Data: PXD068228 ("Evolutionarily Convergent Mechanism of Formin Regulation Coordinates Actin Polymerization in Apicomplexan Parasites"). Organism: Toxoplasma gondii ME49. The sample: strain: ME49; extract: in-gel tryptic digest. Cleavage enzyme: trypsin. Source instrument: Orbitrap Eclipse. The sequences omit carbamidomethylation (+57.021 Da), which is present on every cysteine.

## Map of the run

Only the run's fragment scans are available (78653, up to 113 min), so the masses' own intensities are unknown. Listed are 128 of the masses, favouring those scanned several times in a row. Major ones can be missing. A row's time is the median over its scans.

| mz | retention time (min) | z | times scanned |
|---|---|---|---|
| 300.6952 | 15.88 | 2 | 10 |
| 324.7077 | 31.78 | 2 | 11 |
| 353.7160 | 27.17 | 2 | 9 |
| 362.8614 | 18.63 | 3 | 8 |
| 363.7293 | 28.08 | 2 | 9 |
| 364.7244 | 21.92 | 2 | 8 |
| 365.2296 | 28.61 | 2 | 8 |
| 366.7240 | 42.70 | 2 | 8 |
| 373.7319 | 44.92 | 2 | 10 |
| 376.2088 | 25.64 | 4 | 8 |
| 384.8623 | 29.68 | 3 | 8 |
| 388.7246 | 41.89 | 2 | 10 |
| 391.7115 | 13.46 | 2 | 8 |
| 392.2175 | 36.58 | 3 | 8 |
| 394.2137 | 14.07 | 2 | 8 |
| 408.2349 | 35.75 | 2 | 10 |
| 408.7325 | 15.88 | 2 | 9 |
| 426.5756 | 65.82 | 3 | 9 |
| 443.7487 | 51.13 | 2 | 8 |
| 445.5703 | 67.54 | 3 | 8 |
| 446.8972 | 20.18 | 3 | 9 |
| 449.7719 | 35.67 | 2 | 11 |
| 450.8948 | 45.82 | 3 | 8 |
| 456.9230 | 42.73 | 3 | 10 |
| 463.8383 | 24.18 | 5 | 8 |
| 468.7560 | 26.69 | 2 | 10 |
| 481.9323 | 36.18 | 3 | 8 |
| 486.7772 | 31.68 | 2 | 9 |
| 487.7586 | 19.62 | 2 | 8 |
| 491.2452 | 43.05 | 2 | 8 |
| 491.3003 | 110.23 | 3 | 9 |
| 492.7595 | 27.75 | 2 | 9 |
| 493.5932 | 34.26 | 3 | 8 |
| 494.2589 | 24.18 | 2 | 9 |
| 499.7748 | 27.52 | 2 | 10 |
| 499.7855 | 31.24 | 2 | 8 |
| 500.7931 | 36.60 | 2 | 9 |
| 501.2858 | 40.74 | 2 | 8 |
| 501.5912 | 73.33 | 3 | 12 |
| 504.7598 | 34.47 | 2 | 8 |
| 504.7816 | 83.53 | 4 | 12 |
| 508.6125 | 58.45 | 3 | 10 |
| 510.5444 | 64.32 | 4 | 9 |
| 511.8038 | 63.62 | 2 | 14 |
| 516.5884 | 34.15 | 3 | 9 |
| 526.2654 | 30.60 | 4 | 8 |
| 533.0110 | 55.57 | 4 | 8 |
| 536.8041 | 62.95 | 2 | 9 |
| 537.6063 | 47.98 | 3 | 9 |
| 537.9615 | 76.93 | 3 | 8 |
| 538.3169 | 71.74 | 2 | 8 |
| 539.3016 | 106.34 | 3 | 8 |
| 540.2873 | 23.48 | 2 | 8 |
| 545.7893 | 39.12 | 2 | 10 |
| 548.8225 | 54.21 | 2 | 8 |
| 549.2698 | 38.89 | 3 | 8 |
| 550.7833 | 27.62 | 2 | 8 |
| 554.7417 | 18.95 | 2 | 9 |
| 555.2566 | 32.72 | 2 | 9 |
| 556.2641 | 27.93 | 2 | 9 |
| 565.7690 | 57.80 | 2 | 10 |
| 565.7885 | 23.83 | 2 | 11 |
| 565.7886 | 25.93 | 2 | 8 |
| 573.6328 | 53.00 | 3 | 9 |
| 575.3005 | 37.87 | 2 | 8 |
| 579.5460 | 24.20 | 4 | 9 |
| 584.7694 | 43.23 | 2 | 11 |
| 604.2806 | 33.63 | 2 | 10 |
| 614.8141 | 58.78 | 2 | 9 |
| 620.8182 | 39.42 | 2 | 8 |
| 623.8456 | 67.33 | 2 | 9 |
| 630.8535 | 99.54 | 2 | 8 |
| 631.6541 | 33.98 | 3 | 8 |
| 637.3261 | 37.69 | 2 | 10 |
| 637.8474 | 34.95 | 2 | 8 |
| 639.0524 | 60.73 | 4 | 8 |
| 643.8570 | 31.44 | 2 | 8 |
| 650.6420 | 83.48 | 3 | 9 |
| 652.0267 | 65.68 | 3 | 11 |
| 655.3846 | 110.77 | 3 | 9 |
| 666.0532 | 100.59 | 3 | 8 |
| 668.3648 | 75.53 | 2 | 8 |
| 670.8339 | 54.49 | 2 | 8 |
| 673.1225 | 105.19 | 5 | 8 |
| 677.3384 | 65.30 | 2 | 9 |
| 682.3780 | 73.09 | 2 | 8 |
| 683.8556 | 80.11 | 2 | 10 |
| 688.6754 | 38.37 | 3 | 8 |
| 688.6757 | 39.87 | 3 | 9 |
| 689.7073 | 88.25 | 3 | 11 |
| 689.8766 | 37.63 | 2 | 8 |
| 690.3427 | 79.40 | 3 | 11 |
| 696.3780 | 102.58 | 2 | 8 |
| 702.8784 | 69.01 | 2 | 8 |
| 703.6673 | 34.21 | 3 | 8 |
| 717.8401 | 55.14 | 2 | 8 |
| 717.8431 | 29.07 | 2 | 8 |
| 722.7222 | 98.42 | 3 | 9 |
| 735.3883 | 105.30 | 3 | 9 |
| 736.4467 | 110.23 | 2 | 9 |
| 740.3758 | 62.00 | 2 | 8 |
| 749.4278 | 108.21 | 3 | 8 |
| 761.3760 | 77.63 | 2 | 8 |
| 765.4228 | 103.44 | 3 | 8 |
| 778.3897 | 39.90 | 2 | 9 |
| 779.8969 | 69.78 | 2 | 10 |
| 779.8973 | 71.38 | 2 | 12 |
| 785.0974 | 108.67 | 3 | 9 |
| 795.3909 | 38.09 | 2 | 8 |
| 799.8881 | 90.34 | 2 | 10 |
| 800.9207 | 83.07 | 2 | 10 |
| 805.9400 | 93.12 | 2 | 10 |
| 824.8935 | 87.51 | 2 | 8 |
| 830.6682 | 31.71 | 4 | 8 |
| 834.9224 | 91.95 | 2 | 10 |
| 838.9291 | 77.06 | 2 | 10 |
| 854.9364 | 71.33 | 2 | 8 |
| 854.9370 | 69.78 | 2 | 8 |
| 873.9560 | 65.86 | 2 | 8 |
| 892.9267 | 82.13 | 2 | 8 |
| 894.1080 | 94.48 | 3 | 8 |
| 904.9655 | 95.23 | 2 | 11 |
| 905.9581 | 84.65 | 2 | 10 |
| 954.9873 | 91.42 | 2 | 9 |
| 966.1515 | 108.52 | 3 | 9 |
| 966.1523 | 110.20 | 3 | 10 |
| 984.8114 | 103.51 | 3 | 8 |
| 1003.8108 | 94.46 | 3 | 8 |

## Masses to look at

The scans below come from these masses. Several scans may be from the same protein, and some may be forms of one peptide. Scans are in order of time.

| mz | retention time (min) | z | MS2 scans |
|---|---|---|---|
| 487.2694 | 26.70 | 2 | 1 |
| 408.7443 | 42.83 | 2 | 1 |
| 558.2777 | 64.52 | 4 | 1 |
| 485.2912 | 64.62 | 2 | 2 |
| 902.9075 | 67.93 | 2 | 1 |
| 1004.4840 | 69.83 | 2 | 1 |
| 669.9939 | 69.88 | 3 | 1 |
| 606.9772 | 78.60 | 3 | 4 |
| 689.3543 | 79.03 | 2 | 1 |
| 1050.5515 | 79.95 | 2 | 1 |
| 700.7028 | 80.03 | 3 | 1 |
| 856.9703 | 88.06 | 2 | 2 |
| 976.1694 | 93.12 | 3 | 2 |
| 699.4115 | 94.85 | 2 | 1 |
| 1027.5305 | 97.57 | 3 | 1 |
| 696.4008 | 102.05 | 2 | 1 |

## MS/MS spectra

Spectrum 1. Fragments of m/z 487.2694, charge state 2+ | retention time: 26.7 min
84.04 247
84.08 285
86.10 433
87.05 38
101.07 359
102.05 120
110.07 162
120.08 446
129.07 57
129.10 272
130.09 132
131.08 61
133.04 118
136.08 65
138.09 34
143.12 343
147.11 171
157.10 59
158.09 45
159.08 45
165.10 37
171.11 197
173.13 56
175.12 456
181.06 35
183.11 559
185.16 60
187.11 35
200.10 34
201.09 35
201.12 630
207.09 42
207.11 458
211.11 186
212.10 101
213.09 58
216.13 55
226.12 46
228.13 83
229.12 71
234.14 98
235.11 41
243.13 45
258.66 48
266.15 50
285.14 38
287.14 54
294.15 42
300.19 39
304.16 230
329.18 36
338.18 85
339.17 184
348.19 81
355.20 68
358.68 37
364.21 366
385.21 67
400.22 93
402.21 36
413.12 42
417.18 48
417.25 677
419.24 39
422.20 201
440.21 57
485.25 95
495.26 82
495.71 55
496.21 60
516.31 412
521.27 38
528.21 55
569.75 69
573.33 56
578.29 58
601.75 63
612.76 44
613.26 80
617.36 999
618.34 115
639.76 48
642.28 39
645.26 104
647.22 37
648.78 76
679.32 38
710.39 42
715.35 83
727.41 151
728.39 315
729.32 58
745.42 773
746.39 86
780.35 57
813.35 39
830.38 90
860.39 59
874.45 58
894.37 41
Identified fragments: 84.04 is Imm-E-H2O, 86.10 is Imm-L/I, 101.07 is Imm-Q, 102.05 is a1+, 158.09 is y1-NH3+, 175.12 is y1+, 201.12 is a2+, 211.11 is b2-H2O+, 228.13 is internal VQ, 229.12 is b2+, 243.13 is internal LE, 258.66 is y4++, 287.14 is y2-NH3+, 304.16 is y2+, 329.18 is a3+, 339.17 is b3-H2O+, 364.21 is y6-H2O++, 400.22 is y3-NH3+, 417.25 is y3+, 440.21 is b4-H2O+, 516.31 is y4+, 617.36 is y5+, 727.41 is y6-H2O+, 728.39 is y6-NH3+, 745.42 is y6+
Top candidate: EVQTVLER
ID confidence: possible, 50%
Close rivals: EVQTVIER (possible, 50%)
Leucine and isoleucine cannot be told apart here.
Protein: Nucleoporin FG repeat region protein (TGME49_313430, S8EXW7)

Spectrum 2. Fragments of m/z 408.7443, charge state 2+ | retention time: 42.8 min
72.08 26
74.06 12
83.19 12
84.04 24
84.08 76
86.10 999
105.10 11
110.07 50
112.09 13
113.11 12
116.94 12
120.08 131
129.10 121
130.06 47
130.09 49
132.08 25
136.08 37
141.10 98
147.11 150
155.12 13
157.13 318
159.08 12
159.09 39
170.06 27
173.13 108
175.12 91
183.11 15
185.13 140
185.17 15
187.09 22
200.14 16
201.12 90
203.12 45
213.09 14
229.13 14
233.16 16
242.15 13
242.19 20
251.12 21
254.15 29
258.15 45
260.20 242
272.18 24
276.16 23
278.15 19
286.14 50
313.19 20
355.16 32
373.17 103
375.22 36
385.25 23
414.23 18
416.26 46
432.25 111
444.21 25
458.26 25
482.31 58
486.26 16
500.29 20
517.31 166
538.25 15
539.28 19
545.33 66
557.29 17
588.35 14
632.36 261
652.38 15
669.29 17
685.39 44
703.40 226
Identified fragments: 84.08 is Imm-K-NH3, 86.10 is Imm-L/I, 129.10 is y1-H2O+, 130.09 is y1-NH3+, 147.11 is y1+, 157.13 is a2+, 159.08 is internal AS, 173.13 is internal SL-CO, 183.11 is internal SL-H2O, 185.13 is b2+, 201.12 is internal SL, 242.19 is y2-H2O+, 254.15 is b3-H2O+, 258.15 is internal SLG, 260.20 is y2+, 286.14 is internal LGD, 373.17 is internal SLGD, 375.22 is y3+, 414.23 is y4-H2O+, 432.25 is y4+, 539.28 is b6-H2O+, 545.33 is y5+, 557.29 is b6+, 632.36 is y6+, 685.39 is y7-H2O+, 703.40 is y7+
Top candidate: LASLGDLK
ID confidence: confident, 99%
Close rivals: none
Protein: Nucleoporin FG repeat region protein (TGME49_313430, S8EXW7)

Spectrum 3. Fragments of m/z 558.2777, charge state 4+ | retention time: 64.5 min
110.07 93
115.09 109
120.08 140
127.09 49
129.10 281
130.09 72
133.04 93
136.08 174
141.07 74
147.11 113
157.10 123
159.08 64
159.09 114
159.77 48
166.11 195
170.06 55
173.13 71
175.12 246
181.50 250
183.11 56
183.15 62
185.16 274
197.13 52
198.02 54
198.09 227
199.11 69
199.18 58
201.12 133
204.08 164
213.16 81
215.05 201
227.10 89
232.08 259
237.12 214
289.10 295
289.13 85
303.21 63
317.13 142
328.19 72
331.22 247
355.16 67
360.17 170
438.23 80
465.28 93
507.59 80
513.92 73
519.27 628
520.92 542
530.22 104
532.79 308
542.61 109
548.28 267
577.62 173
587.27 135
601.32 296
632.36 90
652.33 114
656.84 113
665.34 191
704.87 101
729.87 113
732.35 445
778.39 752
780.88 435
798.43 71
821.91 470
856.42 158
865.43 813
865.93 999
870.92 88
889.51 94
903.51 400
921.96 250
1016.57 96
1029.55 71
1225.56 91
Identified fragments: 110.07 is Imm-H, 120.08 is Imm-F, 129.10 is internal GV-CO, 133.04 is Imm-C(cam), 157.10 is internal GV, 166.11 is y2++, 173.13 is internal LS-CO, 175.12 is y1+, 185.16 is internal VL-CO, 199.11 is internal PE-CO, 201.12 is internal LS, 204.08 is a2+, 213.16 is internal VL, 227.10 is internal PE, 232.08 is b2+, 289.10 is b3+, 317.13 is internal CGV, 331.22 is y2+, 355.16 is internal PEQ, 519.27 is y13+++, 532.79 is y9++, 548.28 is y14+++, 601.32 is y10++, 656.84 is y11-NH3++, 665.34 is y11++, 729.87 is y12++, 778.39 is y13++, 821.91 is y14++, 856.42 is y15-H2O++, 865.43 is y15++, 865.93 is y15++ isotope, 921.96 is y16++
Top candidate: ACGVLSSPEQHGPGFLFDRR
ID confidence: confident, 99%
Close rivals: none
Protein: Nucleoporin FG repeat region protein (TGME49_313430, S8EXW7)

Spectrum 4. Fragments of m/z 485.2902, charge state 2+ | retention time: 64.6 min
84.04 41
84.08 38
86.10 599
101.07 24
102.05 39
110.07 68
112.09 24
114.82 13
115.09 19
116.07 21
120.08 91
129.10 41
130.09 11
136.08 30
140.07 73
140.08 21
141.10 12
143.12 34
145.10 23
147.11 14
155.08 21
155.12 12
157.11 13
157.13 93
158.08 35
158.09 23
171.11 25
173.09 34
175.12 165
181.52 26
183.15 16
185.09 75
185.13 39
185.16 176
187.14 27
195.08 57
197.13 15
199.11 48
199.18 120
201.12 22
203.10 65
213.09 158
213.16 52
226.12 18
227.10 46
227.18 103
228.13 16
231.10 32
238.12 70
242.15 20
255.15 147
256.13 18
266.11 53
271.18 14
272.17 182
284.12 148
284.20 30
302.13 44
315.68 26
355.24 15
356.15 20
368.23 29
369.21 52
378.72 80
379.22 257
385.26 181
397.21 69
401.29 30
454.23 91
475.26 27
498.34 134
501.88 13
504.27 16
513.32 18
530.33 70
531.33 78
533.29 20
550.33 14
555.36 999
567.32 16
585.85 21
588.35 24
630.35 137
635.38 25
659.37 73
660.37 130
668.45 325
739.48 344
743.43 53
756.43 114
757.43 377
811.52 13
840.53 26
Identified fragments: 84.04 is Imm-E-H2O, 86.10 is Imm-L/I, 102.05 is a1+, 112.09 is Imm-R-NH3, 143.12 is internal LG-CO, 145.10 is internal TA-CO, 155.08 is internal TA-H2O, 157.11 is y1-H2O+, 157.13 is internal AL-CO, 158.09 is y1-NH3+, 171.11 is internal LG, 173.09 is internal TA, 175.12 is y1+, 185.13 is internal AL, 199.18 is internal LL-CO, 203.10 is a2+, 213.09 is b2-H2O+, 227.18 is internal LL, 231.10 is b2+, 242.15 is internal ALG, 255.15 is y2-NH3+, 272.17 is y2+, 284.12 is b3-H2O+, 284.20 is internal LGL, 302.13 is b3+, 355.24 is internal ALGL, 368.23 is y3-NH3+, 385.26 is y3+, 397.21 is b4-H2O+, 454.23 is b5-H2O+, 498.34 is y4+, 555.36 is y5+, 567.32 is b6-H2O+, 668.45 is y6+, 739.48 is y7+, 840.53 is y8+
Top candidate: ETALGLLPR
ID confidence: confident, 99%
Close rivals: none
Protein: Nucleoporin FG repeat region protein (TGME49_313430, S8EXW7)
Likely interfering peptide: VLPEELLR (2+), giving 213.16 is b2+, 401.29 is y3+, 530.33 is y4+, 659.37 is y5+, 756.43 is y6+

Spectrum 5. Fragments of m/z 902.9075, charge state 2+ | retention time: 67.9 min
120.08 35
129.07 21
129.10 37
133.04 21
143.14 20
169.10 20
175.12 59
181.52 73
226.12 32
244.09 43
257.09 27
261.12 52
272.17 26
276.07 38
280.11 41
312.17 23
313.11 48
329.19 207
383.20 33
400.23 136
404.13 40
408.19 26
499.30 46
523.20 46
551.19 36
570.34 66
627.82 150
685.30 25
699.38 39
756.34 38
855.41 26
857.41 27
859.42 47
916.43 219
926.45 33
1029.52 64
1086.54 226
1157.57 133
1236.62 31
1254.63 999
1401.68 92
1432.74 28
Identified fragments: 120.08 is Imm-F, 129.07 is b2+, 133.04 is Imm-C(cam), 169.10 is internal PA, 175.12 is y1+, 226.12 is internal PAG, 244.09 is b3+, 276.07 is internal DC, 312.17 is y3-NH3+, 329.19 is y3+, 383.20 is y4-NH3+, 400.23 is y4+, 404.13 is b4+, 499.30 is y5+, 551.19 is b5+, 570.34 is y6+, 627.82 is y13++, 699.38 is y7+, 916.43 is y9+, 1029.52 is y10+, 1086.54 is y11+, 1157.57 is y12+, 1236.62 is y13-H2O+, 1254.63 is y13+
Top candidate: GADCFPAGLGCEAVAPGR
ID confidence: confident, 99%
Close rivals: none
Protein: Nucleoporin FG repeat region protein (TGME49_313430, S8EXW7)

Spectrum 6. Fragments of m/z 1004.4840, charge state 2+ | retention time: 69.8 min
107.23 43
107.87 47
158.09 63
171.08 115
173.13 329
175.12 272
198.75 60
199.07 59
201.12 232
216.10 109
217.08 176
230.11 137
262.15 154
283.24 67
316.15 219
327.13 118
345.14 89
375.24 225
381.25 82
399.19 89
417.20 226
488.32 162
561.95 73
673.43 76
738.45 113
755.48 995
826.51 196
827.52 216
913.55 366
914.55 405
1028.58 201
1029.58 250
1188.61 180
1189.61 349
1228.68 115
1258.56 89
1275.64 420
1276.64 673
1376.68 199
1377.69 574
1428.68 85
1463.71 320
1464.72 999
Identified fragments: 158.09 is y1-NH3+, 173.13 is a2+, 175.12 is y1+, 199.07 is internal DT-H2O, 201.12 is b2+, 216.10 is internal QS, 217.08 is internal DT, 230.11 is internal TQ, 262.15 is y2+, 316.15 is b3+, 327.13 is internal DTQ-H2O, 345.14 is internal DTQ, 375.24 is y3+, 381.25 is internal PGLL, 399.19 is b4-H2O+, 417.20 is b4+, 488.32 is y4+, 738.45 is y7-NH3+, 755.48 is y7+, 826.51 is y8+, 913.55 is y9+, 914.55 is y9+ isotope, 1028.58 is y10+, 1029.58 is y10+ isotope, 1188.61 is y11+, 1275.64 is y12+, 1376.68 is y13+, 1463.71 is y14+
Top candidate: SLDTQSTSCDSAPGLLLSR
ID confidence: confident, 99%
Close rivals: none
Protein: Nucleoporin FG repeat region protein (TGME49_313430, S8EXW7)

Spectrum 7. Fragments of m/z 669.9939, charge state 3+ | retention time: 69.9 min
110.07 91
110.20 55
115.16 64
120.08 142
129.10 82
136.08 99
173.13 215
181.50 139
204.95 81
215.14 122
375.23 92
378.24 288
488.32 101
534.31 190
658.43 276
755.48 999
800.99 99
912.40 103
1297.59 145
Identified fragments: 173.13 is a2+, 378.24 is y7++, 488.32 is y4+, 658.43 is y6+, 755.48 is y7+
Top candidate: SLDTQSTSCDSAPGLLLSR
ID confidence: possible, 60%
Close rivals: none
Protein: Nucleoporin FG repeat region protein (TGME49_313430, S8EXW7), if the peptide is right

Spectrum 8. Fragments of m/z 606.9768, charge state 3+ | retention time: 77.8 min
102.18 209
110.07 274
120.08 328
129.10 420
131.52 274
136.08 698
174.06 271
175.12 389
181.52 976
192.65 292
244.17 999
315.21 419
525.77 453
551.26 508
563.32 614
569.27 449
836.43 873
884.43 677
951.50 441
Identified fragments: 110.07 is Imm-H, 120.08 is Imm-F, 129.10 is y1-H2O+, 244.17 is y2+, 315.21 is y3+, 551.26 is b6-H2O+, 563.32 is y5+, 569.27 is b6+, 836.43 is y7+, 884.43 is b9+
Top candidate: AHVSSSPFAVCLTFAPK
ID confidence: probable, 90%
Close rivals: none
Protein: Nucleoporin FG repeat region protein (TGME49_313430, S8EXW7)

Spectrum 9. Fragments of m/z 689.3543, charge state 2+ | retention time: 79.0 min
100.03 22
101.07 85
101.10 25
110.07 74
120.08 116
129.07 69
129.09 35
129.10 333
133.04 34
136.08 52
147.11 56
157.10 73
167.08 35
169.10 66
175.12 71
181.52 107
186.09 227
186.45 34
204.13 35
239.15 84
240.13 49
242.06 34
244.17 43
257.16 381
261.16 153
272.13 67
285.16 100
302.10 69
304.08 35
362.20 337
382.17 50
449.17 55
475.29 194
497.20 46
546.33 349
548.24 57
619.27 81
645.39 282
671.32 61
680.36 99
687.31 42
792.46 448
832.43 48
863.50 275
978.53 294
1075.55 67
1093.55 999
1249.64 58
Identified fragments: 101.07 is a2+, 120.08 is Imm-F, 129.07 is b2+, 129.10 is y1-H2O+, 147.11 is y1+, 157.10 is internal GV, 186.09 is b3+, 204.13 is y2+, 257.16 is a4+, 261.16 is y3+, 272.13 is internal GVD, 285.16 is b4+, 302.10 is internal DDA, 362.20 is y4+, 382.17 is b5-H2O+, 449.17 is internal DDAF, 475.29 is y5+, 497.20 is b6-H2O+, 546.33 is y6+, 645.39 is y7+, 680.36 is precursor-H2O++, 792.46 is y8+, 863.50 is y9+, 978.53 is y10+, 1075.55 is y11-H2O+, 1093.55 is y11+, 1249.64 is y13+
Top candidate: GAGVDDAFVALTGGK
ID confidence: confident, 99%
Close rivals: none
Protein: Nucleoporin FG repeat region protein (TGME49_313430, S8EXW7)

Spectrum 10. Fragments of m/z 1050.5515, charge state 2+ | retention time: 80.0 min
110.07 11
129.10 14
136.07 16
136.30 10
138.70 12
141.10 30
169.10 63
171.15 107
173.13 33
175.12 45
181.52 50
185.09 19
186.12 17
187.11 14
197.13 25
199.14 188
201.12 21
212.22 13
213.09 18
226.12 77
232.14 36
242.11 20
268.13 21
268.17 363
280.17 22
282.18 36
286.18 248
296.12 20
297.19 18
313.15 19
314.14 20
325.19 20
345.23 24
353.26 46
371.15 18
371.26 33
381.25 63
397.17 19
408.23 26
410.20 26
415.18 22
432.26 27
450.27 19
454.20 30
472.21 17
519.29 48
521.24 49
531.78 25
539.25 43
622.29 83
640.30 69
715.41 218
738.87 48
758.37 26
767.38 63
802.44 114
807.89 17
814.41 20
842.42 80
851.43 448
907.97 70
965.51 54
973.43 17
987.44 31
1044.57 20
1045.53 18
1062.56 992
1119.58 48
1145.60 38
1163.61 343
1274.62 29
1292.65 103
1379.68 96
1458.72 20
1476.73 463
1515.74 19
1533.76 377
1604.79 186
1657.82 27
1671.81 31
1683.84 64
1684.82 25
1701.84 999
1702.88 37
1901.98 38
Identified fragments: 136.07 is Imm-Y, 141.10 is internal PA-CO, 169.10 is internal PA, 171.15 is a2+, 173.13 is internal SL-CO, 175.12 is y1+, 185.09 is internal PS, 187.11 is internal VS, 197.13 is internal PV, 199.14 is b2+, 201.12 is internal SL, 226.12 is internal PAG, 232.14 is y2+, 242.11 is internal GPS, 268.17 is b3-H2O+, 282.18 is internal LPA, 286.18 is b3+, 296.12 is internal PSE-H2O, 313.15 is internal AGPS, 314.14 is internal PSE, 345.23 is y3+, 381.25 is b4-H2O+, 410.20 is internal PAGPS, 415.18 is internal PSET, 432.26 is y4+, 519.29 is y5+, 531.78 is y10++, 539.25 is internal PAGPSE, 715.41 is y7+, 738.87 is y14++, 767.38 is y15++, 802.44 is y8+, 842.42 is y17-H2O++, 851.43 is y17++, 907.97 is y18++, 965.51 is y9+, 1045.53 is y10-NH3+, 1062.56 is y10+, 1145.60 is y11-H2O+, 1163.61 is y11+, 1292.65 is y12+, 1379.68 is y13+, 1458.72 is y14-H2O+, 1476.73 is y14+, 1515.74 is y15-H2O+, 1533.76 is y15+, 1604.79 is y16+, 1683.84 is y17-H2O+, 1684.82 is y17-NH3+, 1701.84 is y17+, 1901.98 is y19+
Top candidate: VVSLPAGPSETPYSPVSSLGR
ID confidence: confident, 99%
Close rivals: none
Protein: Nucleoporin FG repeat region protein (TGME49_313430, S8EXW7)

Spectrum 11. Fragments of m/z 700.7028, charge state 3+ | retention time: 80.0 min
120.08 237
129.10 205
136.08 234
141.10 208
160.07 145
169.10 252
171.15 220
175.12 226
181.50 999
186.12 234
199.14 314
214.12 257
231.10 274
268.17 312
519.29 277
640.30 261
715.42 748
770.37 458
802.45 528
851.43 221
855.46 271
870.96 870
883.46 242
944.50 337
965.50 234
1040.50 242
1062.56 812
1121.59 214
The same neutral mass as scan 10, in a different charge state and at about the same time. Shared peaks include that scan's b2+, y1+, y5+, y7+, y8+, y9+, y10+ and y17++.
Identified fragments: 136.08 is Imm-Y, 141.10 is internal PA-CO, 169.10 is internal PA, 171.15 is a2+, 175.12 is y1+, 199.14 is b2+, 231.10 is internal ET, 268.17 is b3-H2O+, 519.29 is y5+, 715.42 is y7+, 802.45 is y8+, 851.43 is y17++, 965.50 is y9+, 1062.56 is y10+
Top candidate: VVSLPAGPSETPYSPVSSLGR
ID confidence: probable, 90%
Close rivals: none
Protein: Nucleoporin FG repeat region protein (TGME49_313430, S8EXW7)

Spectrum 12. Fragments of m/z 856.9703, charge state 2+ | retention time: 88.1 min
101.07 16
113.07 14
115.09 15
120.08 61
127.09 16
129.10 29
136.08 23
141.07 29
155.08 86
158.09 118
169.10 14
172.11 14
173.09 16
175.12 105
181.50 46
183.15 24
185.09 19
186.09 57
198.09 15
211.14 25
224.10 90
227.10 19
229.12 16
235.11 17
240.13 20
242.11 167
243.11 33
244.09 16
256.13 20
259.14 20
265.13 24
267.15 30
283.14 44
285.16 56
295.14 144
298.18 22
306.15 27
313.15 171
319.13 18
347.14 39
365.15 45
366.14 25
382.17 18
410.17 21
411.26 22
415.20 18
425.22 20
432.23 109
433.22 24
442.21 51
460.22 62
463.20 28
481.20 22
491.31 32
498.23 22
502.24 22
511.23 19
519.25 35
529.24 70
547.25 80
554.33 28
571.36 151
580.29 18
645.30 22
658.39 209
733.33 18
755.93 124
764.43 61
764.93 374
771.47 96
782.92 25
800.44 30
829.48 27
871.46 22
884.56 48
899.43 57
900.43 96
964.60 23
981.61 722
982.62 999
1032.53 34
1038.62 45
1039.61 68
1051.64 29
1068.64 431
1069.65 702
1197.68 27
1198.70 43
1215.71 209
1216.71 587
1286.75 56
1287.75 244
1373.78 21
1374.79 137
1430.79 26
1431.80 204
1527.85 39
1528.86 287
Identified fragments: 120.08 is Imm-F, 158.09 is a2+, 175.12 is y1+, 186.09 is b2+, 224.10 is internal PGS-H2O, 242.11 is internal PGS, 265.13 is b3-H2O+, 283.14 is b3+, 298.18 is internal SPL, 306.15 is internal SAF, 313.15 is internal APGS, 410.17 is b5-NH3+, 411.26 is internal SPLL, 460.22 is internal PGSAF, 481.20 is b6-NH3+, 491.31 is y9++, 498.23 is b6+, 547.25 is internal PGSAFS, 554.33 is y5-NH3+, 571.36 is y5+, 645.30 is b7+, 658.39 is y6+, 764.43 is y15++, 771.47 is y7+, 884.56 is y8+, 981.61 is y9+, 1068.64 is y10+, 1198.70 is y11-NH3+, 1215.71 is y11+, 1286.75 is y12+, 1373.78 is y13+, 1430.79 is y14+, 1527.85 is y15+
Top candidate: NAPGSAFSPLLSPSLVR
ID confidence: confident, 99%
Close rivals: none
Protein: Nucleoporin FG repeat region protein (TGME49_313430, S8EXW7)

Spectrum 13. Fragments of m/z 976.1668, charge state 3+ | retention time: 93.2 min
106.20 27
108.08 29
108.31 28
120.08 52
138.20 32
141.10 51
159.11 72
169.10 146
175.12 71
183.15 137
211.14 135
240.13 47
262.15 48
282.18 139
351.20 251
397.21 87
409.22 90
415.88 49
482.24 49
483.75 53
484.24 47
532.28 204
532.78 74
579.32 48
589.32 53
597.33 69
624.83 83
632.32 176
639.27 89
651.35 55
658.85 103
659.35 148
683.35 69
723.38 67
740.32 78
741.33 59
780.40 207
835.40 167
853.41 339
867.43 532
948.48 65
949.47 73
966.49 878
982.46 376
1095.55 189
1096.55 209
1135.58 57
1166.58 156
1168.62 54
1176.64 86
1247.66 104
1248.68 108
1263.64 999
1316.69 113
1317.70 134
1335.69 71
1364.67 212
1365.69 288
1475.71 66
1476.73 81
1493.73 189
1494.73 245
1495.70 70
Identified fragments: 120.08 is Imm-F, 159.11 is a2+, 169.10 is b2-H2O+, 175.12 is y1+, 183.15 is internal LP-CO, 211.14 is internal LP, 262.15 is y2+, 282.18 is internal PLA, 397.21 is internal PALD, 409.22 is y3+, 483.75 is b9++, 484.24 is internal PALDS, 532.28 is b10++, 597.33 is internal PLASVE, 632.32 is y13++, 639.27 is b6+, 658.85 is b13-H2O++, 659.35 is b13-H2O++ isotope, 723.38 is y7+, 740.32 is b7+, 780.40 is y8+, 835.40 is b8-H2O+, 853.41 is b8+, 867.43 is y9+, 948.48 is b9-H2O+, 966.49 is b9+, 982.46 is y10+, 1095.55 is y11+, 1096.55 is y11+ isotope, 1166.58 is y12+, 1176.64 is b11+, 1247.66 is b12+, 1263.64 is y13+, 1316.69 is b13-H2O+, 1317.70 is b13-H2O+ isotope, 1364.67 is y14+, 1475.71 is y15-H2O+, 1476.73 is y15-H2O+ isotope, 1493.73 is y15+, 1494.73 is y15+ isotope
Top candidate: VSEGHETLLPLASVETPALDSGGSAVFSR
ID confidence: confident, 99%
Close rivals: none
Protein: Nucleoporin FG repeat region protein (TGME49_313430, S8EXW7)

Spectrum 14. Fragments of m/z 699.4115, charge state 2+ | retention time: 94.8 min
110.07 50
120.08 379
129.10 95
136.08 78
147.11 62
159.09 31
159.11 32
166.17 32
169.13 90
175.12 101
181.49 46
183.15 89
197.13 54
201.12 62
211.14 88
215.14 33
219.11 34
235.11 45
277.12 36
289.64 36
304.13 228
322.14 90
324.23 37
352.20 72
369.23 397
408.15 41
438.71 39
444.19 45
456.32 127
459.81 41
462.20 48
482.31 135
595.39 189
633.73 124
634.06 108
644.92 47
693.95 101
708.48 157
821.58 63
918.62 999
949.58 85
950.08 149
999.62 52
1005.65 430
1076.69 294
Identified fragments: 120.08 is Imm-F, 175.12 is y1+, 183.15 is internal PL-CO, 211.14 is internal PL, 219.11 is internal FA, 235.11 is internal SF, 304.13 is b3-H2O+, 322.14 is b3+, 324.23 is internal PLL, 352.20 is y3-NH3+, 369.23 is y3+, 459.81 is y8++, 462.20 is b5-H2O+, 482.31 is y4+, 595.39 is y5+, 708.48 is y6+, 918.62 is y8+, 1005.65 is y9+, 1076.69 is y10+
Top candidate: SSFASPLLLLPPR
ID confidence: confident, 99%
Close rivals: none
Protein: Nucleoporin FG repeat region protein (TGME49_313430, S8EXW7)

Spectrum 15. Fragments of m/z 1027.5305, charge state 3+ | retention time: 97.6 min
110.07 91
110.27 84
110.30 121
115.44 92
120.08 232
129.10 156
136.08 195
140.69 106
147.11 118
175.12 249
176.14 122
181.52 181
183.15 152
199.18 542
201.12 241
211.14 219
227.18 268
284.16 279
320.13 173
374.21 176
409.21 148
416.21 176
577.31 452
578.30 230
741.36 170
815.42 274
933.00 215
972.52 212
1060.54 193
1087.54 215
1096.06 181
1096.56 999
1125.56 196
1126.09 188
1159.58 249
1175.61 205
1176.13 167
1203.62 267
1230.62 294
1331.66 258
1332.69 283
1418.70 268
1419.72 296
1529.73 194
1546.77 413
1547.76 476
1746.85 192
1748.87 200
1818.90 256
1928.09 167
Identified fragments: 110.07 is Imm-H, 120.08 is Imm-F, 136.08 is Imm-Y, 175.12 is y1+, 199.18 is a2+, 227.18 is b2+, 320.13 is internal GFD, 374.21 is internal PLY, 409.21 is y3+, 577.31 is y5+, 815.42 is y7+, 1087.54 is y22-NH3++, 1096.06 is y22++, 1159.58 is y11+, 1230.62 is y12+, 1331.66 is y13+, 1418.70 is y14+, 1529.73 is y16-NH3+, 1546.77 is y16+, 1547.76 is y16+ isotope, 1746.85 is y18+
Top candidate: LISSAGFDVPLYASLGASTATSGVHTPAFSR
ID confidence: probable, 90%
Close rivals: none
Protein: Nucleoporin FG repeat region protein (TGME49_313430, S8EXW7)

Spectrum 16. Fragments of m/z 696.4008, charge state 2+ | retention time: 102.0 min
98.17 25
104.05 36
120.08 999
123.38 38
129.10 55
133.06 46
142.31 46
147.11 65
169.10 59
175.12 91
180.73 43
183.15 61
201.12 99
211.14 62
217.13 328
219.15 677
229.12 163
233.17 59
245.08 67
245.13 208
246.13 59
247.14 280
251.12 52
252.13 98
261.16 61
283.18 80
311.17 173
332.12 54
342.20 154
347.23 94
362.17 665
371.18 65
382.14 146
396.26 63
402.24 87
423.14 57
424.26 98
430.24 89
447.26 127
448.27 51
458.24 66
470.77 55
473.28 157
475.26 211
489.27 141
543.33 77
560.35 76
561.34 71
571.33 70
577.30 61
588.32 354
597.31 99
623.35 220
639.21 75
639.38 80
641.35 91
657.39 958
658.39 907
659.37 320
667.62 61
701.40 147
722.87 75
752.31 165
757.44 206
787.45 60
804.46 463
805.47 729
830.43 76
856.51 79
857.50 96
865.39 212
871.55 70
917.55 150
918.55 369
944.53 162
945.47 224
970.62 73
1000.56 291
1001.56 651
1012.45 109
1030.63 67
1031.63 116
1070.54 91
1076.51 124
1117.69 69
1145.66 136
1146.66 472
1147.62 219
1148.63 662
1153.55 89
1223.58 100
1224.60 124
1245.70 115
Identified fragments: 120.08 is Imm-F, 129.10 is y1-H2O+, 147.11 is y1+, 219.15 is a2+, 247.14 is b2+, 311.17 is internal PGGV, 342.20 is internal DLL, 347.23 is y3+, 362.17 is b3+, 424.26 is internal PGGVL, 447.26 is a4+, 475.26 is b4+, 489.27 is internal DLLF, 560.35 is y6+, 639.38 is y7-H2O+, 657.39 is y7+, 804.46 is y8+, 917.55 is y9+, 1030.63 is y10+, 1145.66 is y11+, 1245.70 is b12+
Top candidate: FVDLLFPGGVLSK
ID confidence: confident, 99%
Close rivals: none
Protein: Nucleoporin FG repeat region protein (TGME49_313430, S8EXW7)

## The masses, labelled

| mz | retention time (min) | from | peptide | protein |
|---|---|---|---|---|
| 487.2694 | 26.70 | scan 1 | EVQTVLER (I or L uncertain) | Nucleoporin FG repeat region protein (S8EXW7) |
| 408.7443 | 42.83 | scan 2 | LASLGDLK | Nucleoporin FG repeat region protein (S8EXW7) |
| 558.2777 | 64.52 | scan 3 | ACGVLSSPEQHGPGFLFDRR | Nucleoporin FG repeat region protein (S8EXW7) |
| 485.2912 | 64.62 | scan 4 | ETALGLLPR | Nucleoporin FG repeat region protein (S8EXW7) |
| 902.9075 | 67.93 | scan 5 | GADCFPAGLGCEAVAPGR | Nucleoporin FG repeat region protein (S8EXW7) |
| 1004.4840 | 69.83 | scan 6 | SLDTQSTSCDSAPGLLLSR | Nucleoporin FG repeat region protein (S8EXW7) |
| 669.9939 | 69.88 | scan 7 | SLDTQSTSCDSAPGLLLSR (uncertain) | Nucleoporin FG repeat region protein (S8EXW7), if the peptide is right |
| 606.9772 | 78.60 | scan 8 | AHVSSSPFAVCLTFAPK | Nucleoporin FG repeat region protein (S8EXW7) |
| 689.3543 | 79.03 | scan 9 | GAGVDDAFVALTGGK | Nucleoporin FG repeat region protein (S8EXW7) |
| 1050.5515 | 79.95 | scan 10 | VVSLPAGPSETPYSPVSSLGR | Nucleoporin FG repeat region protein (S8EXW7) |
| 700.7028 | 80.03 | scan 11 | VVSLPAGPSETPYSPVSSLGR | Nucleoporin FG repeat region protein (S8EXW7) |
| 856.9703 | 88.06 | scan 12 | NAPGSAFSPLLSPSLVR | Nucleoporin FG repeat region protein (S8EXW7) |
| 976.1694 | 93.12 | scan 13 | VSEGHETLLPLASVETPALDSGGSAVFSR | Nucleoporin FG repeat region protein (S8EXW7) |
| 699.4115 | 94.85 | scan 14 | SSFASPLLLLPPR | Nucleoporin FG repeat region protein (S8EXW7) |
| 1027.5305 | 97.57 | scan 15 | LISSAGFDVPLYASLGASTATSGVHTPAFSR | Nucleoporin FG repeat region protein (S8EXW7) |
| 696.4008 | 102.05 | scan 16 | FVDLLFPGGVLSK | Nucleoporin FG repeat region protein (S8EXW7) |

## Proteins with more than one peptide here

- Scans 1, 2, 3, 4, 5, 6, 8, 9, 10, 11, 12, 13, 14, 15 and 16: 14 peptides of Nucleoporin FG repeat region protein (TGME49_313430, S8EXW7). These scans cover residues 2474-2486, 2549-2578, 2715-2733, 2866-2908, 2939-2951, 3054-3061, 3109-3123, 3180-3239 and 3550-3586 of its 5638 residues. Scan 7 may belong here too.